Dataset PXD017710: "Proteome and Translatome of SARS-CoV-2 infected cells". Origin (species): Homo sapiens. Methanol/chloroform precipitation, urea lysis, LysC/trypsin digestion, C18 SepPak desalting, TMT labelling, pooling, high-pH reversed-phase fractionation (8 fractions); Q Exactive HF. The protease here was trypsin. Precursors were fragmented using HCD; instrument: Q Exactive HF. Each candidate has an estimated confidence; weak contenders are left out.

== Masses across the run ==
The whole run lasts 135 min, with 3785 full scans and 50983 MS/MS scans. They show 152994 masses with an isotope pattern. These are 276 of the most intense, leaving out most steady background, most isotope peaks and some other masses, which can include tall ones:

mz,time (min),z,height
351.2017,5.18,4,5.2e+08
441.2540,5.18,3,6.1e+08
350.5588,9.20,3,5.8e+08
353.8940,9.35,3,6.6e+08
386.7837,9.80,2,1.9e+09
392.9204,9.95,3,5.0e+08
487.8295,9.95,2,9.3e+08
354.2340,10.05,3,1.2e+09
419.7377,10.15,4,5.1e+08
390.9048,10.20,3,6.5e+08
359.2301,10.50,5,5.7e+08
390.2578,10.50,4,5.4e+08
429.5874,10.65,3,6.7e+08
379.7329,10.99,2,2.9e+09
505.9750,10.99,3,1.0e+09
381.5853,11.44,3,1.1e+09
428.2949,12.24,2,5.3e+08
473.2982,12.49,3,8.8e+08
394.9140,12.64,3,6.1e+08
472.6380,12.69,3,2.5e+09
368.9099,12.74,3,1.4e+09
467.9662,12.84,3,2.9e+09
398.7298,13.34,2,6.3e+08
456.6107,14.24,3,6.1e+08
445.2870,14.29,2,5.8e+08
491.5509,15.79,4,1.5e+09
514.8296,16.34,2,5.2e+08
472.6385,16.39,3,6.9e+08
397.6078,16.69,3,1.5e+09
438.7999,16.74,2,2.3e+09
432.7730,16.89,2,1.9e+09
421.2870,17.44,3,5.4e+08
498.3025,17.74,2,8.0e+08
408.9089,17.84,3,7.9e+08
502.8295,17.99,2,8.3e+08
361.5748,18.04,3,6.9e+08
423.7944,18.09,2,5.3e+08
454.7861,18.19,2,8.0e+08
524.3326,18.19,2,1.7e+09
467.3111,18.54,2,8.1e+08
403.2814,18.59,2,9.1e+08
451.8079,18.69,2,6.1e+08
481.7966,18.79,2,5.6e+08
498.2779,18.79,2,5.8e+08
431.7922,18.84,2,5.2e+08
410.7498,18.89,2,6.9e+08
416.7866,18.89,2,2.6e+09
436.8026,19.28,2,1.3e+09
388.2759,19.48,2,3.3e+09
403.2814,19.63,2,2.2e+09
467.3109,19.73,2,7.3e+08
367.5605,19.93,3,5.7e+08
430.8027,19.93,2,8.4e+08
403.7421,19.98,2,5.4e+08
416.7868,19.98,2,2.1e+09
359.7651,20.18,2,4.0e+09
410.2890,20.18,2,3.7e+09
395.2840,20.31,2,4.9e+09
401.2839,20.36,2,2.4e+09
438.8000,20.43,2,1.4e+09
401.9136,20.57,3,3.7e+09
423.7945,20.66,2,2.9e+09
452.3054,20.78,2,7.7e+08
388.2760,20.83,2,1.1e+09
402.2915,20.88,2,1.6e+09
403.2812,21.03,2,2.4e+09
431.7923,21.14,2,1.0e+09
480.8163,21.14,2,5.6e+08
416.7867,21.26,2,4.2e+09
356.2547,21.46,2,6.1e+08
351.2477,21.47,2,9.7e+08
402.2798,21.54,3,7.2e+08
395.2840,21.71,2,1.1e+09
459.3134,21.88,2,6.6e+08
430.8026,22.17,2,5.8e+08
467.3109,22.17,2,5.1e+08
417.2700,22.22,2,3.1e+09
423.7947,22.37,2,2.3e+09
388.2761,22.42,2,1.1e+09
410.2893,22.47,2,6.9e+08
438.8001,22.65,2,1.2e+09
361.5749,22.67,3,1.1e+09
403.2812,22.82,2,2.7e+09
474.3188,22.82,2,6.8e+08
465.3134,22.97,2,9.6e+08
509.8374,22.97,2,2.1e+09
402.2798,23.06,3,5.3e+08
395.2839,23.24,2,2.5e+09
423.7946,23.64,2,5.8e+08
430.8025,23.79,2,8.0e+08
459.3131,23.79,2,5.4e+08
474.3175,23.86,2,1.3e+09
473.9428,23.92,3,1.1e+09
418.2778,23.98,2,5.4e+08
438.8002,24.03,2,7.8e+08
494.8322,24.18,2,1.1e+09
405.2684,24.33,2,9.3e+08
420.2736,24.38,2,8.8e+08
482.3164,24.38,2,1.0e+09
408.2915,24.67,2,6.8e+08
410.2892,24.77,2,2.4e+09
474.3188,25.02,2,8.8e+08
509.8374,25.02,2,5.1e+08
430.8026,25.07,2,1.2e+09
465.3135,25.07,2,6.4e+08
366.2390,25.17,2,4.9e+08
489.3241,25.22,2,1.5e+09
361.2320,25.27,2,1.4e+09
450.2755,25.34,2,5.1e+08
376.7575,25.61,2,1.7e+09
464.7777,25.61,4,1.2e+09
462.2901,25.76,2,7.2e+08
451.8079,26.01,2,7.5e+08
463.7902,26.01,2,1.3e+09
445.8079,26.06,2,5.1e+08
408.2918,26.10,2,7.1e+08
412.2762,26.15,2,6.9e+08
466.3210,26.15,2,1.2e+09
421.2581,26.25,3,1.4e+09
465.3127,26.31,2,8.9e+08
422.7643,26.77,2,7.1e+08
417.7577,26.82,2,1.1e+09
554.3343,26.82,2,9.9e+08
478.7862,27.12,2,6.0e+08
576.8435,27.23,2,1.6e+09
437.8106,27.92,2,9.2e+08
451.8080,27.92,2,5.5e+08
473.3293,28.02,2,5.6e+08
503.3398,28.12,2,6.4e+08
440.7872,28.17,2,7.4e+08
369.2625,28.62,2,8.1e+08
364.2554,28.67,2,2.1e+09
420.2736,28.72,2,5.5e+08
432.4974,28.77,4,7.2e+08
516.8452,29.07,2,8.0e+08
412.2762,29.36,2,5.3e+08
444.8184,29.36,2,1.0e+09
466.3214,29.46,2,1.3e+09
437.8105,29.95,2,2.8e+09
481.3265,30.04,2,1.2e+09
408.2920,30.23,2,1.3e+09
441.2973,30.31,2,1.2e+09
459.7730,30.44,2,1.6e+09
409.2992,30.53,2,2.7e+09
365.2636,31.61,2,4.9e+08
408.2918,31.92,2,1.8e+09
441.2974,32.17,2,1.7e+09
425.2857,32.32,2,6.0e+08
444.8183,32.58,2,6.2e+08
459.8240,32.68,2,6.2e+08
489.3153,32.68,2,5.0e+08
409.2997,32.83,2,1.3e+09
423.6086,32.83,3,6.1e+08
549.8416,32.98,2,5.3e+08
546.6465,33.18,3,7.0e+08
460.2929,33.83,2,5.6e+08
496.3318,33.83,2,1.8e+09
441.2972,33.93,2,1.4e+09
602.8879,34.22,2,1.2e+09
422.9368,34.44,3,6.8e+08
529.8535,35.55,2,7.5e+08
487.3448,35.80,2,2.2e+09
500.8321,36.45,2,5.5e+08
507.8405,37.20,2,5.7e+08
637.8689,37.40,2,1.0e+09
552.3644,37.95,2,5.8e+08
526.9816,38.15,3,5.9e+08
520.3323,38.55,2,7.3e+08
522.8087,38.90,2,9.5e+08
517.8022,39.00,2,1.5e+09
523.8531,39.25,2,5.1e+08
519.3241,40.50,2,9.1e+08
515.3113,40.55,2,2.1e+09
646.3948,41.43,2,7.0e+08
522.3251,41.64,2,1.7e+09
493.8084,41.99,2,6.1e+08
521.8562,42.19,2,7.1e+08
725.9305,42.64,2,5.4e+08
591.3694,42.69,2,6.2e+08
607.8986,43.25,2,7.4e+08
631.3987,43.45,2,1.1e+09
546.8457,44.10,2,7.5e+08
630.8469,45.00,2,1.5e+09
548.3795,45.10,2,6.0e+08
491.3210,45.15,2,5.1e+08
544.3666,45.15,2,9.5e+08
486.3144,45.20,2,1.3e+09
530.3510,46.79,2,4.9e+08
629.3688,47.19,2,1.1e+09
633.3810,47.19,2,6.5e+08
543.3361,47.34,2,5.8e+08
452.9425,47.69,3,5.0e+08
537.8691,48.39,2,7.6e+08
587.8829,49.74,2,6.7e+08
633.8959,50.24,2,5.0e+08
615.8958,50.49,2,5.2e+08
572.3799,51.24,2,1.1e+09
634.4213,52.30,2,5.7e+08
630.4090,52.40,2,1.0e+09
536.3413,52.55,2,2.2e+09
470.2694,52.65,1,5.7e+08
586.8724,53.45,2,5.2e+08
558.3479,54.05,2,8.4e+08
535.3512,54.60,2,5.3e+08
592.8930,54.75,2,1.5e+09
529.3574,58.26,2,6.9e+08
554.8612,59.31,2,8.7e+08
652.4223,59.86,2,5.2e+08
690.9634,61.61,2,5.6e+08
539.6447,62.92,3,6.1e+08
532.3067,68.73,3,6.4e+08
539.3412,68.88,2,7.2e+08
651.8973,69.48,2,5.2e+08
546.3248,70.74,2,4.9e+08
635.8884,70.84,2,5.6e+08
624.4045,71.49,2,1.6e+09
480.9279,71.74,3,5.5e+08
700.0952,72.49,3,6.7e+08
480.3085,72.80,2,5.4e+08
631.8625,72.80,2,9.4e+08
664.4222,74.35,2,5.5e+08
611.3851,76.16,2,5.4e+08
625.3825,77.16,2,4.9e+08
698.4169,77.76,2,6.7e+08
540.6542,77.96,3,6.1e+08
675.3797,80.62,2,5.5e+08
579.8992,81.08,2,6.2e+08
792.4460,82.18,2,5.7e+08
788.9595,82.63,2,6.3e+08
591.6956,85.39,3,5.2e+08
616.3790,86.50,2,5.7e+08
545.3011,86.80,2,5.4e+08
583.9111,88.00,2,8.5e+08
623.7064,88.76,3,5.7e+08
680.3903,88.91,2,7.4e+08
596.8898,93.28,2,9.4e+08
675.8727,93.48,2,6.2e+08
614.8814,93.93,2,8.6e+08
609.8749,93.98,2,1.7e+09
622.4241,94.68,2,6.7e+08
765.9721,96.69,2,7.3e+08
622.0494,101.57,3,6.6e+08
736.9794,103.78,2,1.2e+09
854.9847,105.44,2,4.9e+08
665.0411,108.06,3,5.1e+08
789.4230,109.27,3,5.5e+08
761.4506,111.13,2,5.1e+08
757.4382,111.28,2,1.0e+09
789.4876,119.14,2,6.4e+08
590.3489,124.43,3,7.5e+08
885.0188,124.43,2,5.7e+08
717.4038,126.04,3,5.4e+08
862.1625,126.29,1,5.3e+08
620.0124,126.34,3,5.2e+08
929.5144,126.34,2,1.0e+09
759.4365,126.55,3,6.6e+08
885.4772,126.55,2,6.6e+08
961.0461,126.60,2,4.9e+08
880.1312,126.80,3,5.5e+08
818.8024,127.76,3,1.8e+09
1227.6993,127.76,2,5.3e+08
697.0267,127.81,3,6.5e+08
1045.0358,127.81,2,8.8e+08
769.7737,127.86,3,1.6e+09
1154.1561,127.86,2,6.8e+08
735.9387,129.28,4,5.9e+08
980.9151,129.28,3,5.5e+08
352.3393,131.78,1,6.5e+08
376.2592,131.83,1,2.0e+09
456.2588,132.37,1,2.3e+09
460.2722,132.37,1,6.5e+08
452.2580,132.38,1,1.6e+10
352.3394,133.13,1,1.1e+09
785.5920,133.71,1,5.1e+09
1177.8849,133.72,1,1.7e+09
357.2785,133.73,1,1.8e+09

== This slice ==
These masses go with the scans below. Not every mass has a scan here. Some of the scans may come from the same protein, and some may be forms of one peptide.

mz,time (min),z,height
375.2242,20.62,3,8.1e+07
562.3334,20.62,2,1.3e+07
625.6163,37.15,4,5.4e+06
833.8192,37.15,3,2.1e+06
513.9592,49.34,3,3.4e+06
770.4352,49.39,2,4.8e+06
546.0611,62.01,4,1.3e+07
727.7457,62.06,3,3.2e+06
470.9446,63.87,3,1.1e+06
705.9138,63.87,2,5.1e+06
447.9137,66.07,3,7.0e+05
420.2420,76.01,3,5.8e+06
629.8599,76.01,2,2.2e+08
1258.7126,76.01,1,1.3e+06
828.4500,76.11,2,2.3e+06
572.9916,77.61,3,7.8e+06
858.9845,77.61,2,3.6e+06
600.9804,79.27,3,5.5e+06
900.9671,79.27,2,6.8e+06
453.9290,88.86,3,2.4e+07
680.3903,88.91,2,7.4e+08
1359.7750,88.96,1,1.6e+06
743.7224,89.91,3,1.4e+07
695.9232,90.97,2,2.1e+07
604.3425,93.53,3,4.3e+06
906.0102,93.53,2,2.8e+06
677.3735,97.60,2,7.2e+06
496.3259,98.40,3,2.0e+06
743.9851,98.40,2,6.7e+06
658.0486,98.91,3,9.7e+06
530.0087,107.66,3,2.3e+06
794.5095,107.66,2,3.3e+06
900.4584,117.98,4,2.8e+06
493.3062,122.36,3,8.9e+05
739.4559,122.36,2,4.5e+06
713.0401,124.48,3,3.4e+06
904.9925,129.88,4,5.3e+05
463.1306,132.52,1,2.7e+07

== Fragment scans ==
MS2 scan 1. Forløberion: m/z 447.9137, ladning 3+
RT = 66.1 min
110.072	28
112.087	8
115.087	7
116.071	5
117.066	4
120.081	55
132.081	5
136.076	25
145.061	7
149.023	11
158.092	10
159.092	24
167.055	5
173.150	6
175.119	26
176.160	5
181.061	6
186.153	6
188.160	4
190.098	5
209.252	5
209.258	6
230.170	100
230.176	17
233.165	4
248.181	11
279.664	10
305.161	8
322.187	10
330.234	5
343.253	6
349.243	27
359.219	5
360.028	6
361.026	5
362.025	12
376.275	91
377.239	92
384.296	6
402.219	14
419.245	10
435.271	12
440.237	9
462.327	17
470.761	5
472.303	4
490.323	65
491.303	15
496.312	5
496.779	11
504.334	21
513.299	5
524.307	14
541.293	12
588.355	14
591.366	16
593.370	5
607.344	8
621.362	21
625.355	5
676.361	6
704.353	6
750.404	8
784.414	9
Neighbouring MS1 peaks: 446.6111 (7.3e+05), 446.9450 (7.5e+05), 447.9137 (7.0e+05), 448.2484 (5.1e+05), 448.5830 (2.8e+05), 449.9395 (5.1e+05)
Annotated peaks: 112.087 (immonium R-NH3), 120.081 (immonium F), 136.076 (immonium Y), 158.092 (y1-NH3), 159.092 (immonium W), 175.119 (y1), 230.170 (whole tag), 279.664 (b3²⁺), 305.161 (y2-NH3), 322.187 (y2), 402.219 (b2), 435.271 (y3), 470.761 (y6²⁺), 541.293 (b3-NH3), 704.353 (b4-NH3), 784.414 (y5)
Putative IDs:
1. (tmt)-GDRYWLFR (almost certain, 99%)

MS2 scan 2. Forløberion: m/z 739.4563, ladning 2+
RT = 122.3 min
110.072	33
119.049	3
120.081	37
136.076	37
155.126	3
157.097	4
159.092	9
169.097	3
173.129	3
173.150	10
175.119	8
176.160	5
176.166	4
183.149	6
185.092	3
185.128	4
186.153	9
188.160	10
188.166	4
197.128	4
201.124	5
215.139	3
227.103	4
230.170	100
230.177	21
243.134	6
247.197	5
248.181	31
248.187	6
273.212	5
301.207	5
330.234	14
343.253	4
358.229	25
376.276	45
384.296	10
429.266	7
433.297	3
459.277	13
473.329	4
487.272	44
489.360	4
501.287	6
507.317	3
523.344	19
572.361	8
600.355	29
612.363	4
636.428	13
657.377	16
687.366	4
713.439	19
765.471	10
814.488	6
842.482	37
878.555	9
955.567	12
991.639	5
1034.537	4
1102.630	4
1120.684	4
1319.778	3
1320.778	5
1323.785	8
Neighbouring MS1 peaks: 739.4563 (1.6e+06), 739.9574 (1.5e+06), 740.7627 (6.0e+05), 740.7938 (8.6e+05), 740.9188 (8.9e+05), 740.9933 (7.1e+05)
Annotated peaks: 120.081 (immonium F), 215.139 (EL-CO internal), 230.170 (whole tag), 243.134 (EL internal), 330.234 (a1), 358.229 (b1), 376.276 (y1), 459.277 (a2), 487.272 (b2), 523.344 (y2), 572.361 (a3), 600.355 (b3), 636.428 (y3), 713.439 (b4), 765.471 (y4), 814.488 (a5), 842.482 (b5), 878.555 (y5), 955.567 (b6), 991.639 (y6), 1102.630 (b7), 1120.684 (y7)
Putative IDs:
1. (tmt)-QELLELFK(tmt) (almost certain, 99%)

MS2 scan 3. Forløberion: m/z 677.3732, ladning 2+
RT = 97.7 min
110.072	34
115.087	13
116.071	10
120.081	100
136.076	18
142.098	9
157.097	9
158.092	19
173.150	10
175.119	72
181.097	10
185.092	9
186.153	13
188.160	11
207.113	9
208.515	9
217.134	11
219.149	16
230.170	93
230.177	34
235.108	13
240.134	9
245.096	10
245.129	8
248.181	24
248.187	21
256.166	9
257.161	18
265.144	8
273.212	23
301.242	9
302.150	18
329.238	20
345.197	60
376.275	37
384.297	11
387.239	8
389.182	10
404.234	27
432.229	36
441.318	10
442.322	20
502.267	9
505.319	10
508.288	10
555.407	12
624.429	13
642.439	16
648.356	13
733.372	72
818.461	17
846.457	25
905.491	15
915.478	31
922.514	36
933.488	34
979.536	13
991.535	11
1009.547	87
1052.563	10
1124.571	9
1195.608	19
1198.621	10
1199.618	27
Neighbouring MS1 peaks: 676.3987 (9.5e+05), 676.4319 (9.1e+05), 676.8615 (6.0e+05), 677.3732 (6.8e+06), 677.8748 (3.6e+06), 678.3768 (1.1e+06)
Annotated peaks: 120.081 (immonium F), 157.097 (SP-CO internal), 158.092 (y1-NH3), 175.119 (y1), 185.092 (SP internal), 207.113 (SF-CO internal), 217.134 (PF-CO internal), 230.170 (whole tag), 235.108 (SF internal), 245.129 (PF internal), 257.161 (y2-NH3), 302.150 (PFG internal), 345.197 (b1), 389.182 (SPFG internal), 404.234 (a2), 432.229 (b2), 502.267 (PFGLS internal), 508.288 (y4), 733.372 (b5), 818.461 (a6), 846.457 (b6), 905.491 (y8-NH3), 915.478 (b7-H2O), 922.514 (y8), 933.488 (b7), 991.535 (y9-H2O), 1009.547 (y9)
Putative IDs:
1. (tmt)-DSPFGLSFVR (almost certain, 99%)

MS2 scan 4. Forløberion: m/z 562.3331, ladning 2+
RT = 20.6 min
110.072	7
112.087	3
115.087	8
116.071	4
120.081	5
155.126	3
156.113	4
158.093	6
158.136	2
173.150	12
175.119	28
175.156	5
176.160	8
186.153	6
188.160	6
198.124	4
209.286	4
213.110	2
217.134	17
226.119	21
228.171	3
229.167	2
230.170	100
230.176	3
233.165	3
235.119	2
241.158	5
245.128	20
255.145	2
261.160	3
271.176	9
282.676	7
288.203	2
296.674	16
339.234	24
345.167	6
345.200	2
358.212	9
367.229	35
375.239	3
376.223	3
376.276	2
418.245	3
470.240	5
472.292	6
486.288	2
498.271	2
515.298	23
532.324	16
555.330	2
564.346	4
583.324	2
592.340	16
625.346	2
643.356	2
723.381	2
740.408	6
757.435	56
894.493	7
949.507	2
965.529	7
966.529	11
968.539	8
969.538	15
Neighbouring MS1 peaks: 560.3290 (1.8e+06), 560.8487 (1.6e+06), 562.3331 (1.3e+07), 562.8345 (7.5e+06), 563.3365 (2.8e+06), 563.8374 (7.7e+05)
Annotated peaks: 110.072 (immonium H), 112.087 (immonium R-NH3), 120.081 (immonium F), 158.093 (y1-NH3), 175.119 (y1), 230.170 (whole tag), 271.176 (y2-NH3), 288.203 (y2), 339.234 (a1), 345.200 (b4²⁺), 358.212 (PFL internal), 367.229 (b1), 418.245 (y3-NH3), 470.240 (PQPF internal), 515.298 (y4-NH3), 532.324 (y4), 564.346 (a3), 583.324 (PQPFL internal), 592.340 (b3), 643.356 (y5-NH3), 740.408 (y6-NH3), 757.435 (y6)
Putative IDs:
1. (tmt)-HPQPFLR (almost certain, 99%)

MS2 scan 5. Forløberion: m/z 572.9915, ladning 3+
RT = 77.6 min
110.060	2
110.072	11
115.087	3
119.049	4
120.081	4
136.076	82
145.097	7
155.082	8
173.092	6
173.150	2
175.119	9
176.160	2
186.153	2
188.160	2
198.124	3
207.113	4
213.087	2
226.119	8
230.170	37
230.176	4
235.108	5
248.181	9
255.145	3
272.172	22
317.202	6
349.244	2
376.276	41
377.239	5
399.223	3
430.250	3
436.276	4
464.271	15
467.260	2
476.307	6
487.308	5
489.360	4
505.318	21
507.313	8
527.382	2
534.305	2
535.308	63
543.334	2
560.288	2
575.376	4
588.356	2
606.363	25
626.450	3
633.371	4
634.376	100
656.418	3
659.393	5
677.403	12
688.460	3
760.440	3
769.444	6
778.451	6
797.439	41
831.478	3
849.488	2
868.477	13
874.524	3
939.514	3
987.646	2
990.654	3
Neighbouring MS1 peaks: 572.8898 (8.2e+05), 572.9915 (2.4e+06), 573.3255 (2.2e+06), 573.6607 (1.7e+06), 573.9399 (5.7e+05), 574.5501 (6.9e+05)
Annotated peaks: 120.081 (immonium F), 136.076 (immonium Y), 145.097 (AT-CO internal), 155.082 (AT-H2O internal), 173.092 (AT internal), 207.113 (YA-CO internal), 230.170 (whole tag), 235.108 (YA internal), 317.202 (b1), 376.276 (y1), 436.276 (a2), 464.271 (b2), 487.308 (y2-H2O), 505.318 (y2), 507.313 (a3), 535.308 (b3), 588.356 (y3-H2O), 606.363 (y3), 634.376 (b4), 659.393 (y4-H2O), 677.403 (y4), 760.440 (y5-H2O), 769.444 (a5), 778.451 (y5), 797.439 (b5), 831.478 (y6-H2O), 849.488 (y6), 868.477 (b6), 939.514 (b7)
Putative IDs:
1. (tmt)-SFAVYAATATEK(tmt) (almost certain, 99%)

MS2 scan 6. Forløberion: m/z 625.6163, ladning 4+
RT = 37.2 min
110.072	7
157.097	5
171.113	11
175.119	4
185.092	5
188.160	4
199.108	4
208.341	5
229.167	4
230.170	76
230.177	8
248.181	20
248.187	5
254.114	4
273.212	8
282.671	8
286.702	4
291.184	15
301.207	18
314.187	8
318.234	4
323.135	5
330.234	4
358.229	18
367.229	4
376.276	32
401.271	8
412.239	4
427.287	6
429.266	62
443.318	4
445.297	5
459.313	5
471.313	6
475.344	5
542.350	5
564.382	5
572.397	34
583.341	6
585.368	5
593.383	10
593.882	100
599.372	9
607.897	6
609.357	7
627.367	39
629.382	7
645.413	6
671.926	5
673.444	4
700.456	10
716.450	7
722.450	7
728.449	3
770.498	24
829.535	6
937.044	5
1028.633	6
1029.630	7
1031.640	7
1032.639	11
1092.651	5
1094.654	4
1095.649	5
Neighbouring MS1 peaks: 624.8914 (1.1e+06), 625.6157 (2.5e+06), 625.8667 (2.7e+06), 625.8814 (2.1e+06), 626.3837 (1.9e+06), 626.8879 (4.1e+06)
Annotated peaks: 230.170 (whole tag), 273.212 (a1), 286.702 (y3²⁺), 301.207 (b1), 376.276 (y1), 401.271 (a2), 412.239 (b2-NH3), 429.266 (b2), 475.344 (y2), 542.350 (SK(tmt)P internal), 564.382 (y6²⁺), 572.397 (y3), 599.372 (a4), 607.897 (y7²⁺), 609.357 (b4-H2O), 627.367 (b4), 671.926 (y8²⁺), 673.444 (y4), 722.450 (y9²⁺), 770.498 (y5), 937.044 (y14²⁺)
Putative IDs:
1. (tmt)-AQPTPSSSATQSK(tmt)PTPVK(tmt) (almost certain, 99%)

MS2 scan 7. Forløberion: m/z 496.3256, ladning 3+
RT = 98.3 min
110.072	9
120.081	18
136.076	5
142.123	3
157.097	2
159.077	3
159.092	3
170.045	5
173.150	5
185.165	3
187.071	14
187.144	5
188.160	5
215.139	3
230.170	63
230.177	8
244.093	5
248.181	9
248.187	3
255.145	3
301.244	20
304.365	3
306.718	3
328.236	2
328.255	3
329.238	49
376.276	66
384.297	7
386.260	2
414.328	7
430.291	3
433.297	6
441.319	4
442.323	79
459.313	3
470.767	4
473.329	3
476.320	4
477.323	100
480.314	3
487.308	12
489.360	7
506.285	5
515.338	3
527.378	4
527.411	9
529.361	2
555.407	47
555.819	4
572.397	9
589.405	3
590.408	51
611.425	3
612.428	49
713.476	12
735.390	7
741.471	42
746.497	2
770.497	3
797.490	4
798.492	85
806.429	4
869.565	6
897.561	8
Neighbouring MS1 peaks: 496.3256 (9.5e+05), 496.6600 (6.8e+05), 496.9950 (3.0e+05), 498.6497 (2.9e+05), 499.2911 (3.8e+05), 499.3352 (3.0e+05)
Annotated peaks: 157.097 (GV internal), 159.077 (GE-CO internal), 187.071 (GE internal), 187.144 (LT-CO internal), 215.139 (LT internal), 230.170 (whole tag), 244.093 (GEG internal), 301.244 (a1), 329.238 (b1), 376.276 (y1), 414.328 (a2), 442.323 (b2), 459.313 (y2-H2O), 477.323 (y2), 527.411 (a3), 555.407 (b3), 572.397 (y3-H2O), 590.408 (y3), 612.428 (b4), 713.476 (a5), 741.471 (b5), 746.497 (y5), 770.497 (a6), 798.492 (b6), 869.565 (a7), 897.561 (b7)
Putative IDs:
1. (tmt)-VLIGEGVLTK(tmt) (highly likely, 85%)
2. (tmt)-VLLGEGVLTK(tmt) (less likely, 15%)

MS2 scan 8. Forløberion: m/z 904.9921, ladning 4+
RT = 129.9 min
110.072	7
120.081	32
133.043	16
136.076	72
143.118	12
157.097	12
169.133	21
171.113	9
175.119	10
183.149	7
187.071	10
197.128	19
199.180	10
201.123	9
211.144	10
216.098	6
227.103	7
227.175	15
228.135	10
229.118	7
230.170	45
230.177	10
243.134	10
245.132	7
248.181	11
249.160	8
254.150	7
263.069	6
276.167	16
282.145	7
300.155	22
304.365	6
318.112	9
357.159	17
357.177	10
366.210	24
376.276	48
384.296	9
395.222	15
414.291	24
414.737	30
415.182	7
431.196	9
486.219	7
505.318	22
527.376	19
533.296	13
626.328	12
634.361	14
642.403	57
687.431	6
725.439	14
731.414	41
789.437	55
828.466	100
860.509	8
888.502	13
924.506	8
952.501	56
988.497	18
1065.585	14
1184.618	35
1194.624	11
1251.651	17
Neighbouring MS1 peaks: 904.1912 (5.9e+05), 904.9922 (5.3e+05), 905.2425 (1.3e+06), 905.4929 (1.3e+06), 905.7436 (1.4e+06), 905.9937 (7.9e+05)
Annotated peaks: 133.043 (immonium C(cam)), 136.076 (immonium Y), 143.118 (GI-CO internal), 169.133 (PV-CO internal), 171.113 (GI internal), 183.149 (LP-CO internal), 187.071 (EG internal), 197.128 (PV internal), 199.180 (LI-CO internal), 201.123 (ID-CO internal), 211.144 (LP internal), 227.103 (PE internal), 227.175 (LI internal), 229.118 (ID internal), 230.170 (whole tag), 243.134 (IE internal), 245.132 (MI internal), 263.069 (DM(ox) internal), 282.145 (IEG-H2O internal), 300.155 (IEG internal), 318.112 (GEM internal), 357.159 (PVC(cam) internal), 357.177 (GIAD internal), 366.210 (y4²⁺), 376.276 (y1), 414.291 (b2), 414.737 (y5²⁺), 415.182 (DLGE internal), 431.196 (LGEM internal), 505.318 (y2), 527.376 (b3), 634.361 (y3), 642.403 (b4), 725.439 (b5-CH4SO), 731.414 (y4), 789.437 (b5), 828.466 (y5), 888.502 (b6-CH4SO), 924.506 (a6), 952.501 (b6), 988.497 (y6), 1065.585 (b7), 1184.618 (y8), 1194.624 (b8), 1251.651 (b9)
Putative IDs:
1. (tmt)-ALIDM(ox)YIEGIADLGEMILLLPVC(cam)PPEEK(tmt) (almost certain, 99%)

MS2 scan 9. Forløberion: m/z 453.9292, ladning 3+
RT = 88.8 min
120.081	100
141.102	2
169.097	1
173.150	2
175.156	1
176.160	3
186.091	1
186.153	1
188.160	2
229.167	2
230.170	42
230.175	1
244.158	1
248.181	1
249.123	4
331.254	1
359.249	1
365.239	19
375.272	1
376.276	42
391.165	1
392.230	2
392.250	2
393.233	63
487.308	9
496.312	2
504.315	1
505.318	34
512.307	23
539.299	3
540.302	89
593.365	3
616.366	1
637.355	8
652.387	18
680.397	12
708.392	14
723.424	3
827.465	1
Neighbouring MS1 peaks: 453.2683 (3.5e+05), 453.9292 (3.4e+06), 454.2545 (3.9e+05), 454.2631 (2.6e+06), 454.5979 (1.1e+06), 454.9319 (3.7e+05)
Annotated peaks: 120.081 (immonium F), 141.102 (PA-CO internal), 169.097 (PA internal), 230.170 (whole tag), 244.158 (y2-H2O²⁺), 359.249 (y1-NH3), 365.239 (a1), 376.276 (y1), 393.233 (b1), 487.308 (y2-H2O), 505.318 (y2), 512.307 (a2), 540.302 (b2), 637.355 (b3), 652.387 (y3), 680.397 (a4), 708.392 (b4), 723.424 (y4)
Putative IDs:
1. (tmt)-YFPAFEK(tmt) (almost certain, 99%)

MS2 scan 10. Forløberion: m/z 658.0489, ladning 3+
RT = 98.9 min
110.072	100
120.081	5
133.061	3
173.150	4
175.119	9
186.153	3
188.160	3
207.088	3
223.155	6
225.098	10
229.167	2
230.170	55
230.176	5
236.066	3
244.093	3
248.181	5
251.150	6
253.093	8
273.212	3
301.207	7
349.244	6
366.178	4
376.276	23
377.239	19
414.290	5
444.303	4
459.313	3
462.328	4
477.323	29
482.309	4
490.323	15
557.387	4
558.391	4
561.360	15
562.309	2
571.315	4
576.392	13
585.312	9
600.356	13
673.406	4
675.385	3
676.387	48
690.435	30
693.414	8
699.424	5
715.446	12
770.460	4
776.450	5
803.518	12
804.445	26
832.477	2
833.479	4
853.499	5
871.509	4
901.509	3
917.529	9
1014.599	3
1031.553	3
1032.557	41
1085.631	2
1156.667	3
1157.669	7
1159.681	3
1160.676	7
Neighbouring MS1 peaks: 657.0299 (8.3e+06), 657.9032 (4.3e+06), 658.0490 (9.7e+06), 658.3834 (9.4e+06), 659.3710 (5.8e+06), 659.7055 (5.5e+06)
Annotated peaks: 110.072 (immonium H), 120.081 (immonium F), 223.155 (HL-CO internal), 225.098 (DH-CO internal), 230.170 (whole tag), 244.093 (DQ internal), 251.150 (HL internal), 253.093 (DH internal), 349.244 (a1), 366.178 (LDH internal), 376.276 (y1), 377.239 (b1), 459.313 (y2-H2O), 462.328 (a2), 477.323 (y2), 490.323 (b2), 561.360 (b3), 576.392 (y3), 585.312 (b8²⁺), 673.406 (y4-NH3), 676.387 (b4), 690.435 (y4), 776.450 (a5), 803.518 (y5), 804.445 (b5), 917.529 (b6), 1032.557 (b7)
Putative IDs:
1. (tmt)-FIADQLDHLNVTK(tmt) (almost certain, 99%)
Likely interfering peptide: (tmt)-ALADVATVLGR (2+), giving 175.119 (y1), 414.290 (b2), 600.356 (b4), 699.424 (b5), 715.446 (y7), 770.460 (b6), 871.509 (b7), 901.509 (y9), 1014.599 (y10)

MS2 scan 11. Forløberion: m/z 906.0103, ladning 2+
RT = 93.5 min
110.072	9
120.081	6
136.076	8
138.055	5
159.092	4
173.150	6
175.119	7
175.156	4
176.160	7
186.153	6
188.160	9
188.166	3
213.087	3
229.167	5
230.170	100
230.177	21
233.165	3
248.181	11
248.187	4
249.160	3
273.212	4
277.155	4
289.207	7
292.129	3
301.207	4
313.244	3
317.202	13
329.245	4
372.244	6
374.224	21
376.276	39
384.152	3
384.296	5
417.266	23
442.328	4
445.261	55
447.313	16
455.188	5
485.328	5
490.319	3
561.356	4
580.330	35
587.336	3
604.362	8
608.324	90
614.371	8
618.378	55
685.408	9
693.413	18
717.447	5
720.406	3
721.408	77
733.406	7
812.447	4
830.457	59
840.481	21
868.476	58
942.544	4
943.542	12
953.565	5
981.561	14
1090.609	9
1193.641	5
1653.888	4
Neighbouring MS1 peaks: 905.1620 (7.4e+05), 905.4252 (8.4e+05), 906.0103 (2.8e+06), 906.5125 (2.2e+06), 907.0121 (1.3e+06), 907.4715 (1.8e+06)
Annotated peaks: 120.081 (immonium F), 136.076 (immonium Y), 213.087 (PD internal), 230.170 (whole tag), 249.160 (YL-CO internal), 277.155 (YL internal), 289.207 (a1), 292.129 (GAY internal), 317.202 (b1), 374.224 (b2), 376.276 (y1), 384.152 (PDGN internal), 417.266 (a3), 445.261 (b3), 447.313 (y2), 455.188 (PDGNA internal), 561.356 (y3), 580.330 (a4), 608.324 (b4), 618.378 (y4), 693.413 (a5), 721.408 (b5), 733.406 (y5), 812.447 (y6-H2O), 830.457 (y6), 840.481 (a6), 868.476 (b6), 943.542 (y7), 953.565 (a7), 981.561 (b7), 1090.609 (y8), 1193.641 (b9)
Putative IDs:
1. (tmt)-SGAYLFLPDGNAK(tmt) (almost certain, 99%)

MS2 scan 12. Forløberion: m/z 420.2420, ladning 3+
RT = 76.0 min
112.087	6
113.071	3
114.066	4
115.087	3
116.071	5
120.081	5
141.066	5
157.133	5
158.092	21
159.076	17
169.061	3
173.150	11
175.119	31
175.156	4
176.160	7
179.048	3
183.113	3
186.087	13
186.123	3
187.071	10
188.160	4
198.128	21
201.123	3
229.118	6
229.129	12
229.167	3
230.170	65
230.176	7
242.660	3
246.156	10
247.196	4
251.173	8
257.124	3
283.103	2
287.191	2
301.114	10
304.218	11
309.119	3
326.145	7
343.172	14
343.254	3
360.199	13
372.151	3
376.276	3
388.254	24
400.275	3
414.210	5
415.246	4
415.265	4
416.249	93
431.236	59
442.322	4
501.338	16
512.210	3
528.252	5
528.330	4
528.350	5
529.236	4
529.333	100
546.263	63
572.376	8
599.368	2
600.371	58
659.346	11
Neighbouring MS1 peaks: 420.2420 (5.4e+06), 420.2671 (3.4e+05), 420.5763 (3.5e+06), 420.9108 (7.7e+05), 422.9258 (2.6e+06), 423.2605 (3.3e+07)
Annotated peaks: 112.087 (immonium R-NH3), 158.092 (y1-NH3), 159.076 (DA-CO internal), 175.119 (y1), 186.087 (AN internal), 187.071 (DA internal), 201.123 (ID-CO internal), 229.118 (ID internal), 229.129 (y2-NH3), 230.170 (whole tag), 246.156 (y2), 257.124 (ANA internal), 301.114 (DAN internal), 343.172 (y3-NH3), 360.199 (y3), 372.151 (DANA internal), 388.254 (a1), 414.210 (y4-NH3), 416.249 (b1), 431.236 (y4), 501.338 (a2), 528.252 (y5-H2O), 529.236 (y5-NH3), 529.333 (b2), 546.263 (y5), 572.376 (a3), 600.371 (b3), 659.346 (y6)
Putative IDs:
1. (tmt)-WLAIDANAR (almost certain, 99%)

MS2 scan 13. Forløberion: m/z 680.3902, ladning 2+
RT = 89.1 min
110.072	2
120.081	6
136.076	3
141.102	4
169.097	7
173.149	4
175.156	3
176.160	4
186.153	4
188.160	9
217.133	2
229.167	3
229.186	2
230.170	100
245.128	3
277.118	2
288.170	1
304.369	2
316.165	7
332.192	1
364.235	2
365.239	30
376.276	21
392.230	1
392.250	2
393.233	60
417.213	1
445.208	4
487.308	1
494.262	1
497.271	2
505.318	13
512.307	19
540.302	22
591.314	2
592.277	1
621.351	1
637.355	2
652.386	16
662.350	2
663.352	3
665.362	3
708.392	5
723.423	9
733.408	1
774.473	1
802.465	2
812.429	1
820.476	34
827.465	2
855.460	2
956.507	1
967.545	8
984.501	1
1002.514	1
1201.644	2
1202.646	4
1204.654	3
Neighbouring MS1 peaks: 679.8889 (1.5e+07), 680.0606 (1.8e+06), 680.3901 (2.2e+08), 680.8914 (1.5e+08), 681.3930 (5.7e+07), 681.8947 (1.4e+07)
The same neutral mass as scan 9, in a different charge state and at about the same time. Shared peaks include that scan's b1, b2, b3, b4, y1, y2, y3 and y4.
Annotated peaks: 120.081 (immonium F), 136.076 (immonium Y), 141.102 (PA-CO internal), 169.097 (PA internal), 217.133 (FP-CO internal), 230.170 (whole tag), 245.128 (FP internal), 277.118 (FE internal), 316.165 (FPA internal), 365.239 (a1), 376.276 (y1), 393.233 (b1), 445.208 (PAFE internal), 487.308 (y2-H2O), 505.318 (y2), 512.307 (a2), 540.302 (b2), 637.355 (b3), 652.386 (y3), 708.392 (b4), 723.423 (y4), 802.465 (y5-H2O), 820.476 (y5), 827.465 (a5), 855.460 (b5), 956.507 (a6), 967.545 (y6), 984.501 (b6)
Putative IDs:
1. (tmt)-YFPAFEK(tmt) (almost certain, 99%)

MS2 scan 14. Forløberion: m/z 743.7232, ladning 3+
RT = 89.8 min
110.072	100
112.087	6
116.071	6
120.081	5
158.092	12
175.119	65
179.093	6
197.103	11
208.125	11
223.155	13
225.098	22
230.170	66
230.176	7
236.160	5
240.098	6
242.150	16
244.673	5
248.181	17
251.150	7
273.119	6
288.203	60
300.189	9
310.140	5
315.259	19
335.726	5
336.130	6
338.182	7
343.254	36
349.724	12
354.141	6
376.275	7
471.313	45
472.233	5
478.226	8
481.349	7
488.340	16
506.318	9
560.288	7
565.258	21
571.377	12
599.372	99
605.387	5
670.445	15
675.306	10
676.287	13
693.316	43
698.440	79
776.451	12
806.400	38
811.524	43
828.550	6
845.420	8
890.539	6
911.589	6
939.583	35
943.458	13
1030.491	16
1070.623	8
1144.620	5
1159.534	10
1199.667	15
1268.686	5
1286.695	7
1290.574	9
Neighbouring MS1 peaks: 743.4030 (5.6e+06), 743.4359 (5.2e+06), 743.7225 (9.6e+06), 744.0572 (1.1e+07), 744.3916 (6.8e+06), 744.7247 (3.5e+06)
Annotated peaks: 110.072 (immonium H), 112.087 (immonium R-NH3), 158.092 (y1-NH3), 175.119 (y1), 197.103 (SH-CO internal), 223.155 (HI-CO internal), 225.098 (SH internal), 230.170 (whole tag), 242.150 (LQ internal), 251.150 (HI internal), 273.119 (y2-NH3), 315.259 (a1), 336.130 (ESH-H2O internal), 338.182 (SHI internal), 343.254 (b1), 354.141 (ESH internal), 471.313 (b2), 472.233 (y8²⁺), 478.226 (y4), 565.258 (y5), 571.377 (a3), 599.372 (b3), 670.445 (a4), 675.306 (y6-H2O), 676.287 (y6-NH3), 693.316 (y6), 698.440 (b4), 806.400 (y7), 811.524 (b5), 911.589 (a6), 939.583 (b6), 943.458 (y8), 1030.491 (y9), 1070.623 (b7), 1159.534 (y10), 1199.667 (b8), 1268.686 (b9-H2O), 1286.695 (b9), 1290.574 (y11)
Putative IDs:
1. (tmt)-LQQVLQMESHIQSTSDR (almost certain, 99%)

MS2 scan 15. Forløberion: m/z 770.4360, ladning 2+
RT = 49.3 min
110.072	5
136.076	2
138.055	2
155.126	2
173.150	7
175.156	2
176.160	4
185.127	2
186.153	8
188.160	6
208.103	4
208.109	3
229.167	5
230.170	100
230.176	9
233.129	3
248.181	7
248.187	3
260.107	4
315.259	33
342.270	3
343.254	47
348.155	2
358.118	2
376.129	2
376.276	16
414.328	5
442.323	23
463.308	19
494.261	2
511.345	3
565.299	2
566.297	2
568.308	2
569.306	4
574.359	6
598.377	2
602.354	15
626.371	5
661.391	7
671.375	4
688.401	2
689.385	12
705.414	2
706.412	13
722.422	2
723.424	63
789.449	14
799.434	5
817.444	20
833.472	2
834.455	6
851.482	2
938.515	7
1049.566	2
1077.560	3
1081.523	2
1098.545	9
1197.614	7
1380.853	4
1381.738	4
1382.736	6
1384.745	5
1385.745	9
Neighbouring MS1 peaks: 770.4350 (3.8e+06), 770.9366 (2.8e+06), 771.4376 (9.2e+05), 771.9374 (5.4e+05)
Annotated peaks: 136.076 (immonium Y), 230.170 (whole tag), 260.107 (VC(cam) internal), 315.259 (a1), 343.254 (b1), 348.155 (PYS internal), 358.118 (C(cam)SQ-H2O internal), 376.129 (C(cam)SQ internal), 376.276 (y1), 414.328 (a2), 442.323 (b2), 463.308 (y2), 574.359 (a3), 602.354 (b3), 626.371 (y3), 661.391 (a4), 671.375 (b4-H2O), 689.385 (b4), 705.414 (y4-H2O), 723.424 (y4), 789.449 (a5), 799.434 (b5-H2O), 817.444 (b5), 833.472 (y5-H2O), 834.455 (y5-NH3), 851.482 (y5), 938.515 (y6), 1049.566 (a7), 1077.560 (b7), 1081.523 (y7-NH3), 1098.545 (y7), 1197.614 (y8)
Putative IDs:
1. (tmt)-IVC(cam)SQPYSK(tmt) (almost certain, 99%)

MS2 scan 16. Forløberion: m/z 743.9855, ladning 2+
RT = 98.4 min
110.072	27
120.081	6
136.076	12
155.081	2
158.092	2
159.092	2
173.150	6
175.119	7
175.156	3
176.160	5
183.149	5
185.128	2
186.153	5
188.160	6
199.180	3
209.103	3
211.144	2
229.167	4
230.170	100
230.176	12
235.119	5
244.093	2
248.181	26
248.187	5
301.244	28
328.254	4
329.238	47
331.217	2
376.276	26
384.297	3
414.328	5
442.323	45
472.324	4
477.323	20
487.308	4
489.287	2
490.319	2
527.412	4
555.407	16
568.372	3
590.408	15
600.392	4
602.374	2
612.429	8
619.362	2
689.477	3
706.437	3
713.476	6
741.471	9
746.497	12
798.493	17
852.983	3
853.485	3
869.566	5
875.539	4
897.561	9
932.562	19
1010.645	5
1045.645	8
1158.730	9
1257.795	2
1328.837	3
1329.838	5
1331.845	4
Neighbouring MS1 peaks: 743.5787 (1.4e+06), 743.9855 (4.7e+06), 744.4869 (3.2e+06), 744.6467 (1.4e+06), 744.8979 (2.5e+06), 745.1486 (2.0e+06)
The same neutral mass as scan 7, in a different charge state and at about the same time. The peaks in common include that scan's b4, b5, b6, b7, y1, y2, y3 and y5.
Annotated peaks: 230.170 (whole tag), 244.093 (GEG internal), 301.244 (a1), 329.238 (b1), 376.276 (y1), 414.328 (a2), 442.323 (b2), 477.323 (y2), 527.412 (a3), 555.407 (b3), 590.408 (y3), 612.429 (b4), 689.477 (y4), 741.471 (b5), 746.497 (y5), 798.493 (b6), 869.566 (a7), 875.539 (y6), 897.561 (b7), 932.562 (y7), 1010.645 (b8), 1045.645 (y8), 1158.730 (y9)
Putative IDs:
1. (tmt)-VLIGEGVLTK(tmt) (highly likely, 85%)
2. (tmt)-VLLGEGVLTK(tmt) (less likely, 15%)
Likely interfering peptide: (tmt)-GTVIIIANHGDRIDIPPGAVLENK(tmt) (4+), giving 487.308 (b3), 490.319 (y2), 600.392 (b4), 619.362 (y3), 713.476 (b5)

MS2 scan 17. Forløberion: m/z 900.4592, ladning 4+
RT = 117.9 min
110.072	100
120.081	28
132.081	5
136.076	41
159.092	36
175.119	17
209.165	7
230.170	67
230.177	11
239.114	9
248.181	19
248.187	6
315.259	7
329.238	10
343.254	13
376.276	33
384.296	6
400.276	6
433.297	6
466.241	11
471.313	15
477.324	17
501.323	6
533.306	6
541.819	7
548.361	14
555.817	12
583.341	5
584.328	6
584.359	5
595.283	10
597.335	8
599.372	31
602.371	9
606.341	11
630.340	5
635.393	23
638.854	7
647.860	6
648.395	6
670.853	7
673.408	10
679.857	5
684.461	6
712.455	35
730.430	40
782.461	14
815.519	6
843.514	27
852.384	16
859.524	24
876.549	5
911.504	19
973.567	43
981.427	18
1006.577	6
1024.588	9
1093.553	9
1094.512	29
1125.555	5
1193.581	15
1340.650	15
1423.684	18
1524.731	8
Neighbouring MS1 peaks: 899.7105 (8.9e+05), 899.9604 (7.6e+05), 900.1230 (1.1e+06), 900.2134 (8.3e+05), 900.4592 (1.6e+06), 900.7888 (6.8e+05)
Annotated peaks: 110.072 (immonium H), 120.081 (immonium F), 136.076 (immonium Y), 159.092 (immonium W), 230.170 (whole tag), 239.114 (HT internal), 329.238 (b1), 376.276 (y1), 400.276 (b2), 477.324 (y2), 501.323 (b3), 548.361 (y3), 584.359 (b4-H2O), 602.371 (b4), 635.393 (y4), 673.408 (b5), 730.430 (b6), 782.461 (y5), 815.519 (a7), 843.514 (b7), 911.504 (y6), 1006.577 (b8), 1024.588 (y7), 1193.581 (b20²⁺), 1524.731 (b25²⁺)
Putative IDs:
1. (tmt)-VATTAGLYGSNLM(ox)EHTEIDHWLEFSATK(tmt) via the M+3 peak (more likely than not, 65%)
2. (tmt)-VATTAGLYGSN(deam)LM(ox)EHTEIDHWLEFSATK(tmt) via the M+2 peak (less likely, 35%)

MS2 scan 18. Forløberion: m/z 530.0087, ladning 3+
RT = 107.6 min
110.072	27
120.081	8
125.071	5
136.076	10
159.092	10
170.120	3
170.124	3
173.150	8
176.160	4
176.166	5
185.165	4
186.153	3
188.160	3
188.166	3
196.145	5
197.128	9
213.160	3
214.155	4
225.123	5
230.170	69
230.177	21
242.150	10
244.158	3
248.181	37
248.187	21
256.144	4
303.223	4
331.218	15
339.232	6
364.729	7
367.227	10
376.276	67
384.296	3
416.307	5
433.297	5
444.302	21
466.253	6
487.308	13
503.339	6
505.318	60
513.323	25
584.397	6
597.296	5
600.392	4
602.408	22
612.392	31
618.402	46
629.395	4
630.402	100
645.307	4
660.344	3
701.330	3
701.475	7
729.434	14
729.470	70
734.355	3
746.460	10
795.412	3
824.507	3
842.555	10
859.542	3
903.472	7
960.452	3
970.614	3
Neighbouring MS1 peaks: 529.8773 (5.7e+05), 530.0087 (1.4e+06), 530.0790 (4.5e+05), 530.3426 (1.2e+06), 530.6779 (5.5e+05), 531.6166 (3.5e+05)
Annotated peaks: 185.165 (VL-CO internal), 213.160 (VL internal), 214.155 (LQ-CO internal), 230.170 (whole tag), 242.150 (LQ internal), 244.158 (y2-H2O²⁺), 303.223 (a1), 331.218 (b1), 364.729 (y4-H2O²⁺), 376.276 (y1), 416.307 (a2), 444.302 (b2), 487.308 (y2-H2O), 503.339 (a3), 505.318 (y2), 513.323 (b3-H2O), 600.392 (y3-H2O), 602.408 (a4), 612.392 (b4-H2O), 618.402 (y3), 630.402 (b4), 701.475 (a5), 729.434 (y4-NH3), 729.470 (b5), 746.460 (y4), 842.555 (b6), 859.542 (y5), 970.614 (b7)
Putative IDs:
1. (tmt)-TISVVLQLEK(tmt) (almost certain, 99%)

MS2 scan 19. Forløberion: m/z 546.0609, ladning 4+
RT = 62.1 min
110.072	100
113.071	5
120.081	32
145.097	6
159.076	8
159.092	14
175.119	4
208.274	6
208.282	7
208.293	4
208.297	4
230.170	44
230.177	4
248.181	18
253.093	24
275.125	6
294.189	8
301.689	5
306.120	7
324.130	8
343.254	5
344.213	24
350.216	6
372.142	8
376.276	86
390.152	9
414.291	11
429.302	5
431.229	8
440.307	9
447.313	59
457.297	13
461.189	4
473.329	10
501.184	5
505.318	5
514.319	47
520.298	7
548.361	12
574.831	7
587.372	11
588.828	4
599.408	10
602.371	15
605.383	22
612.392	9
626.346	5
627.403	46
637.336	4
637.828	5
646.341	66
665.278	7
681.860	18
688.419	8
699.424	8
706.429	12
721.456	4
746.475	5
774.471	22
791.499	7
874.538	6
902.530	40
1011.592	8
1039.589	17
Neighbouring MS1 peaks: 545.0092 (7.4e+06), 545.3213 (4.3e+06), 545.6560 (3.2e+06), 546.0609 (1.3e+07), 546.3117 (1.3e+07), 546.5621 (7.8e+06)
Annotated peaks: 110.072 (immonium H), 120.081 (immonium F), 159.076 (TG internal), 230.170 (whole tag), 253.093 (HD internal), 275.125 (HH internal), 294.189 (y4-H2O²⁺), 324.130 (HDA internal), 344.213 (b1), 376.276 (y1), 390.152 (HHD internal), 429.302 (a2), 431.229 (b9³⁺), 447.313 (y2), 457.297 (b2), 461.189 (HHDA internal), 514.319 (b3), 520.298 (b7²⁺), 548.361 (y3), 587.372 (y4-H2O), 588.828 (b8²⁺), 599.408 (a4), 605.383 (y4), 627.403 (b4), 637.336 (b9-H2O²⁺), 637.828 (b9-NH3²⁺), 646.341 (b9²⁺), 681.860 (b10²⁺), 688.419 (y5-H2O), 706.429 (y5), 746.475 (a5), 774.471 (b5), 874.538 (a6), 902.530 (b6), 1011.592 (a7), 1039.589 (b7)
Putative IDs:
1. (tmt)-NLGLFQHHDAITGTAK(tmt) (almost certain, 99%)

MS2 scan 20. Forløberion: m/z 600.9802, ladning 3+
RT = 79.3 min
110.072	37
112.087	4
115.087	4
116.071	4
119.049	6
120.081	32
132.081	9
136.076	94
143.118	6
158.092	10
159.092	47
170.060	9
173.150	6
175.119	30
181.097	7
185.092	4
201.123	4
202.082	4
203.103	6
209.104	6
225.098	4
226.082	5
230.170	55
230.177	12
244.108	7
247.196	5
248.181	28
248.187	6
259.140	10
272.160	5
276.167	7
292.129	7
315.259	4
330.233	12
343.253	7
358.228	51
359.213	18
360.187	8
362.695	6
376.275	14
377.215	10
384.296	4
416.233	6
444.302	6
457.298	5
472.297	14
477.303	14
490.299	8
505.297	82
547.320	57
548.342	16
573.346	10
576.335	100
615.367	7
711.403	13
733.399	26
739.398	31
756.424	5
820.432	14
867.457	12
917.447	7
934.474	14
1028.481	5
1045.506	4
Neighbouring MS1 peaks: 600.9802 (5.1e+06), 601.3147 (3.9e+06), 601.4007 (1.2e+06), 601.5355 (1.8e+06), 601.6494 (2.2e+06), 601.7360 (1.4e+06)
Annotated peaks: 112.087 (immonium R-NH3), 120.081 (immonium F), 136.076 (immonium Y), 158.092 (y1-NH3), 159.092 (immonium W), 175.119 (y1), 185.092 (TT-H2O internal), 202.082 (NS internal), 203.103 (TT internal), 230.170 (whole tag), 244.108 (WG internal), 259.140 (y2-NH3), 272.160 (GLT internal), 276.167 (y2), 292.129 (YQ internal), 330.233 (a1), 358.228 (b1), 360.187 (y3-NH3), 377.215 (y3), 477.303 (a2), 490.299 (y4), 505.297 (b2), 547.320 (y5), 548.342 (a3), 576.335 (b3), 711.403 (a4), 733.399 (y6), 739.398 (b4), 820.432 (y7), 867.457 (b5), 917.447 (y8-NH3), 934.474 (y8), 1045.506 (y9-NH3)
Putative IDs:
1. (tmt)-QFAYQNSWGLTTR (almost certain, 99%)

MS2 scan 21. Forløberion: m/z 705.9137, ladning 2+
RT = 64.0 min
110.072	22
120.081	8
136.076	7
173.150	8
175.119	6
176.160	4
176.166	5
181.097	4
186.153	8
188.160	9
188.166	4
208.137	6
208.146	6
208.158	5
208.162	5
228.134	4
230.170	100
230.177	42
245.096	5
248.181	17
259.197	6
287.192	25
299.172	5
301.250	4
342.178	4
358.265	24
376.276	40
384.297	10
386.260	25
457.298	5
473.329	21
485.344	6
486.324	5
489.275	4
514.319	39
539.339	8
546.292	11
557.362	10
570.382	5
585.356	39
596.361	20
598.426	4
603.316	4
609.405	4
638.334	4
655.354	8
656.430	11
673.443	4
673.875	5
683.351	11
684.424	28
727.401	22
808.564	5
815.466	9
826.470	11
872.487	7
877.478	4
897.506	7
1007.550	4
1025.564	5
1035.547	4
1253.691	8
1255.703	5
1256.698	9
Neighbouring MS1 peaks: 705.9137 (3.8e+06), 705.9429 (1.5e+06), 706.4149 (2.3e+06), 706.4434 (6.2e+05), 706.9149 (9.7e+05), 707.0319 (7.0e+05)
Annotated peaks: 136.076 (immonium Y), 228.134 (VQ internal), 230.170 (whole tag), 259.197 (a1), 287.192 (b1), 299.172 (VQA internal), 358.265 (a2), 376.276 (y1), 386.260 (b2), 486.324 (a3), 514.319 (b3), 539.339 (y2), 557.362 (a4), 585.356 (b4), 596.361 (y3), 656.430 (a5), 684.424 (b5), 727.401 (y4), 815.466 (b6), 826.470 (y5), 872.487 (b7), 897.506 (y6), 1007.550 (a8), 1025.564 (y7), 1035.547 (b8)
Putative IDs:
1. (tmt)-GVQAVMGYK(tmt) (almost certain, 99%)

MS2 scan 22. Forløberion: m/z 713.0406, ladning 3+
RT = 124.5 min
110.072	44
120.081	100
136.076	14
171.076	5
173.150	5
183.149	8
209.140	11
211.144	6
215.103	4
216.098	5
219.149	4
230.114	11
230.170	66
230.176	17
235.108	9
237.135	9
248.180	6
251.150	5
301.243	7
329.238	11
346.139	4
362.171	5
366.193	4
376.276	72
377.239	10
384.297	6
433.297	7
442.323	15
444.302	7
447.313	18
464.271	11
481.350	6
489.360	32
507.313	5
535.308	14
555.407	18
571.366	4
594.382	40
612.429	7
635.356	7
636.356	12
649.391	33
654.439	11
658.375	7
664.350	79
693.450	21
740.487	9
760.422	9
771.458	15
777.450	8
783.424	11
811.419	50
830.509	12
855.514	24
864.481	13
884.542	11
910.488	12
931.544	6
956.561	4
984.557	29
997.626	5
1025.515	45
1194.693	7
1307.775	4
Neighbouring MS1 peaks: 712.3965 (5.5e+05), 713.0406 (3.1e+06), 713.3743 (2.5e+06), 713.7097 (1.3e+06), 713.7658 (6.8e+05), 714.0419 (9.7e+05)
Annotated peaks: 120.081 (immonium F), 215.103 (VD internal), 216.098 (SQ internal), 230.170 (whole tag), 362.171 (FVD internal), 376.276 (y1), 377.239 (b1), 464.271 (b2), 489.360 (y2), 507.313 (a3), 535.308 (b3), 636.356 (a4), 649.391 (y3), 664.350 (b4), 760.422 (y4-NH3), 777.450 (y4), 783.424 (a5), 811.419 (b5), 864.481 (y5), 910.488 (b6), 1025.515 (b7)
Putative IDs:
1. (tmt)-FSAEFVDFTSQC(cam)LK(tmt) (almost certain, 99%)
Likely interfering peptide: (tmt)-VLLGQDEPLIHVFAK(tmt) (3+), giving 442.323 (b2), 447.313 (y2), 555.407 (b3), 594.382 (y3), 612.429 (b4), 693.450 (y4), 740.487 (b5), 830.509 (y5), 855.514 (b6), 984.557 (b7), 1194.693 (b9), 1307.775 (b10)

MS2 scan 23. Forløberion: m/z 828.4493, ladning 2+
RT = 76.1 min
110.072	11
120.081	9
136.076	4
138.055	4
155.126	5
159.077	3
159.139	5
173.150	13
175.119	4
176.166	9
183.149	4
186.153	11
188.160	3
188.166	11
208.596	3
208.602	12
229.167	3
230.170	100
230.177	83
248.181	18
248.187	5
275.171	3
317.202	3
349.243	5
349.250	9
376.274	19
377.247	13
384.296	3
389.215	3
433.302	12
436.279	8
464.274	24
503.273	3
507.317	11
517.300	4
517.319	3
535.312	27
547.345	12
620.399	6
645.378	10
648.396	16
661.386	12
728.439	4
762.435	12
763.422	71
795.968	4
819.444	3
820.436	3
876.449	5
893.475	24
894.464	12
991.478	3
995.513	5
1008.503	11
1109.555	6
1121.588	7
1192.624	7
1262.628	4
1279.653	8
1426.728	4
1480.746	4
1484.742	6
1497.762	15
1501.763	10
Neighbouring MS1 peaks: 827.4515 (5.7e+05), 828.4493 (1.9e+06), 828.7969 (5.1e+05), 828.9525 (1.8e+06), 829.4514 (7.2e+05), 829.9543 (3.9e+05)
Annotated peaks: -
Putative IDs: no reliable match

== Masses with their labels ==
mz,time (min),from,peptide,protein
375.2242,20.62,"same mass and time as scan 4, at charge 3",(tmt)-HPQPFLR,EPRS1
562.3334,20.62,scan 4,(tmt)-HPQPFLR,EPRS1
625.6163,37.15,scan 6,(tmt)-AQPTPSSSATQSK(tmt)PTPVK(tmt),WDR5
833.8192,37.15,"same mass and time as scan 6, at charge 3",(tmt)-AQPTPSSSATQSK(tmt)PTPVK(tmt),WDR5
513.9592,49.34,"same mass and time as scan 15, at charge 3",(tmt)-IVC(cam)SQPYSK(tmt),XRCC1
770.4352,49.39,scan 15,(tmt)-IVC(cam)SQPYSK(tmt),XRCC1
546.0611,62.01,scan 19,(tmt)-NLGLFQHHDAITGTAK(tmt),MAN2A1
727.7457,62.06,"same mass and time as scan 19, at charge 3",(tmt)-NLGLFQHHDAITGTAK(tmt),MAN2A1
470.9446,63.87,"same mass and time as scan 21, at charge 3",(tmt)-GVQAVMGYK(tmt),LSG1
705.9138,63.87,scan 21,(tmt)-GVQAVMGYK(tmt),LSG1
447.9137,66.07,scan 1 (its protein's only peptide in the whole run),(tmt)-GDRYWLFR,MMP15 (rests on one peptide)
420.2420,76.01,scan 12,(tmt)-WLAIDANAR,KPNB1
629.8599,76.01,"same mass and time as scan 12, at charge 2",(tmt)-WLAIDANAR,KPNB1
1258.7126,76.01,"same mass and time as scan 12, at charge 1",(tmt)-WLAIDANAR,KPNB1
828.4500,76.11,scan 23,not assigned,-
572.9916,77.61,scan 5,(tmt)-SFAVYAATATEK(tmt),PLEKHF2
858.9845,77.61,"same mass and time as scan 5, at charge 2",(tmt)-SFAVYAATATEK(tmt),PLEKHF2
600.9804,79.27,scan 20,(tmt)-QFAYQNSWGLTTR,EPRS1
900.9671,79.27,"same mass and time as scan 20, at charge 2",(tmt)-QFAYQNSWGLTTR,EPRS1
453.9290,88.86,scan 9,(tmt)-YFPAFEK(tmt),GSTA1 (or a close relative)
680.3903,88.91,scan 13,(tmt)-YFPAFEK(tmt),GSTA1 (or a close relative)
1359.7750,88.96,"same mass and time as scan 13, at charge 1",(tmt)-YFPAFEK(tmt),GSTA1 (or a close relative)
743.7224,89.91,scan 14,(tmt)-LQQVLQMESHIQSTSDR,KPNB1
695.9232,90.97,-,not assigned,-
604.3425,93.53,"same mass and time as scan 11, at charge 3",(tmt)-SGAYLFLPDGNAK(tmt),MAN2A1
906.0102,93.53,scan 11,(tmt)-SGAYLFLPDGNAK(tmt),MAN2A1
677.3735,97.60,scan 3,(tmt)-DSPFGLSFVR,XRCC1
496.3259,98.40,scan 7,(tmt)-VLIGEGVLTK(tmt),PLEKHF2 (or a close relative)
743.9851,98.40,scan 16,(tmt)-VLIGEGVLTK(tmt),PLEKHF2 (or a close relative)
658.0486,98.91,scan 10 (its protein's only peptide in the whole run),(tmt)-FIADQLDHLNVTK(tmt),MRPL57 (rests on one peptide)
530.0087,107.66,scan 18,(tmt)-TISVVLQLEK(tmt),XRCC1
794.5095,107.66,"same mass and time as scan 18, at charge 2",(tmt)-TISVVLQLEK(tmt),XRCC1
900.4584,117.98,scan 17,(tmt)-VATTAGLYGSNLM(ox)EHTEIDHWLEFSATK(tmt) via the M+3 peak (uncertain),EPRS1
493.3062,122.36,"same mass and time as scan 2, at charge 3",(tmt)-QELLELFK(tmt),LSG1
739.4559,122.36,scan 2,(tmt)-QELLELFK(tmt),LSG1
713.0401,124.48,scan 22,(tmt)-FSAEFVDFTSQC(cam)LK(tmt),MAP2K6
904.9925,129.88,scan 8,(tmt)-ALIDM(ox)YIEGIADLGEMILLLPVC(cam)PPEEK(tmt),GSTA1
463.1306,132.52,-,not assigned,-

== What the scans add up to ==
- Scans 2 and 21: 2 peptides of Large subunit GTPase 1 homolog (LSG1, Q9H089). These scans cover residues 367-374 and 608-616 of its 658 residues.
- Scans 3, 15 and 18: 3 peptides of DNA repair protein XRCC1 (XRCC1, P18887). These scans cover residues 42-51 and 130-148 of its 633 residues.
- Scans 4, 17 and 20: 3 peptides of Bifunctional glutamate/proline--tRNA ligase (EPRS1, P07814). These scans cover residues 61-88, 1157-1163 and 1266-1278 of its 1512 residues.
- Scans 5, 7 and 16: 2 peptides of Pleckstrin homology domain-containing family F member 2 (PLEKHF2, Q9H8W4). These scans cover residues 35-44 and 108-119 of its 249 residues. 1 of the peptides could also come from a close relative.
- Scans 8, 9 and 13: 2 peptides of Glutathione S-transferase A1 (GSTA1, P08263). These scans cover residues 90-117 and 132-138 of its 222 residues. 1 of the peptides could also come from a close relative.
- Scans 11 and 19: 2 peptides of Alpha-mannosidase 2 (MAN2A1, Q16706). These scans cover residues 562-577 and 805-817 of its 1144 residues.
- Scans 12 and 14: 2 peptides of Importin subunit beta-1 (KPNB1, Q14974). These scans cover residues 80-88 and 558-574 of its 876 residues.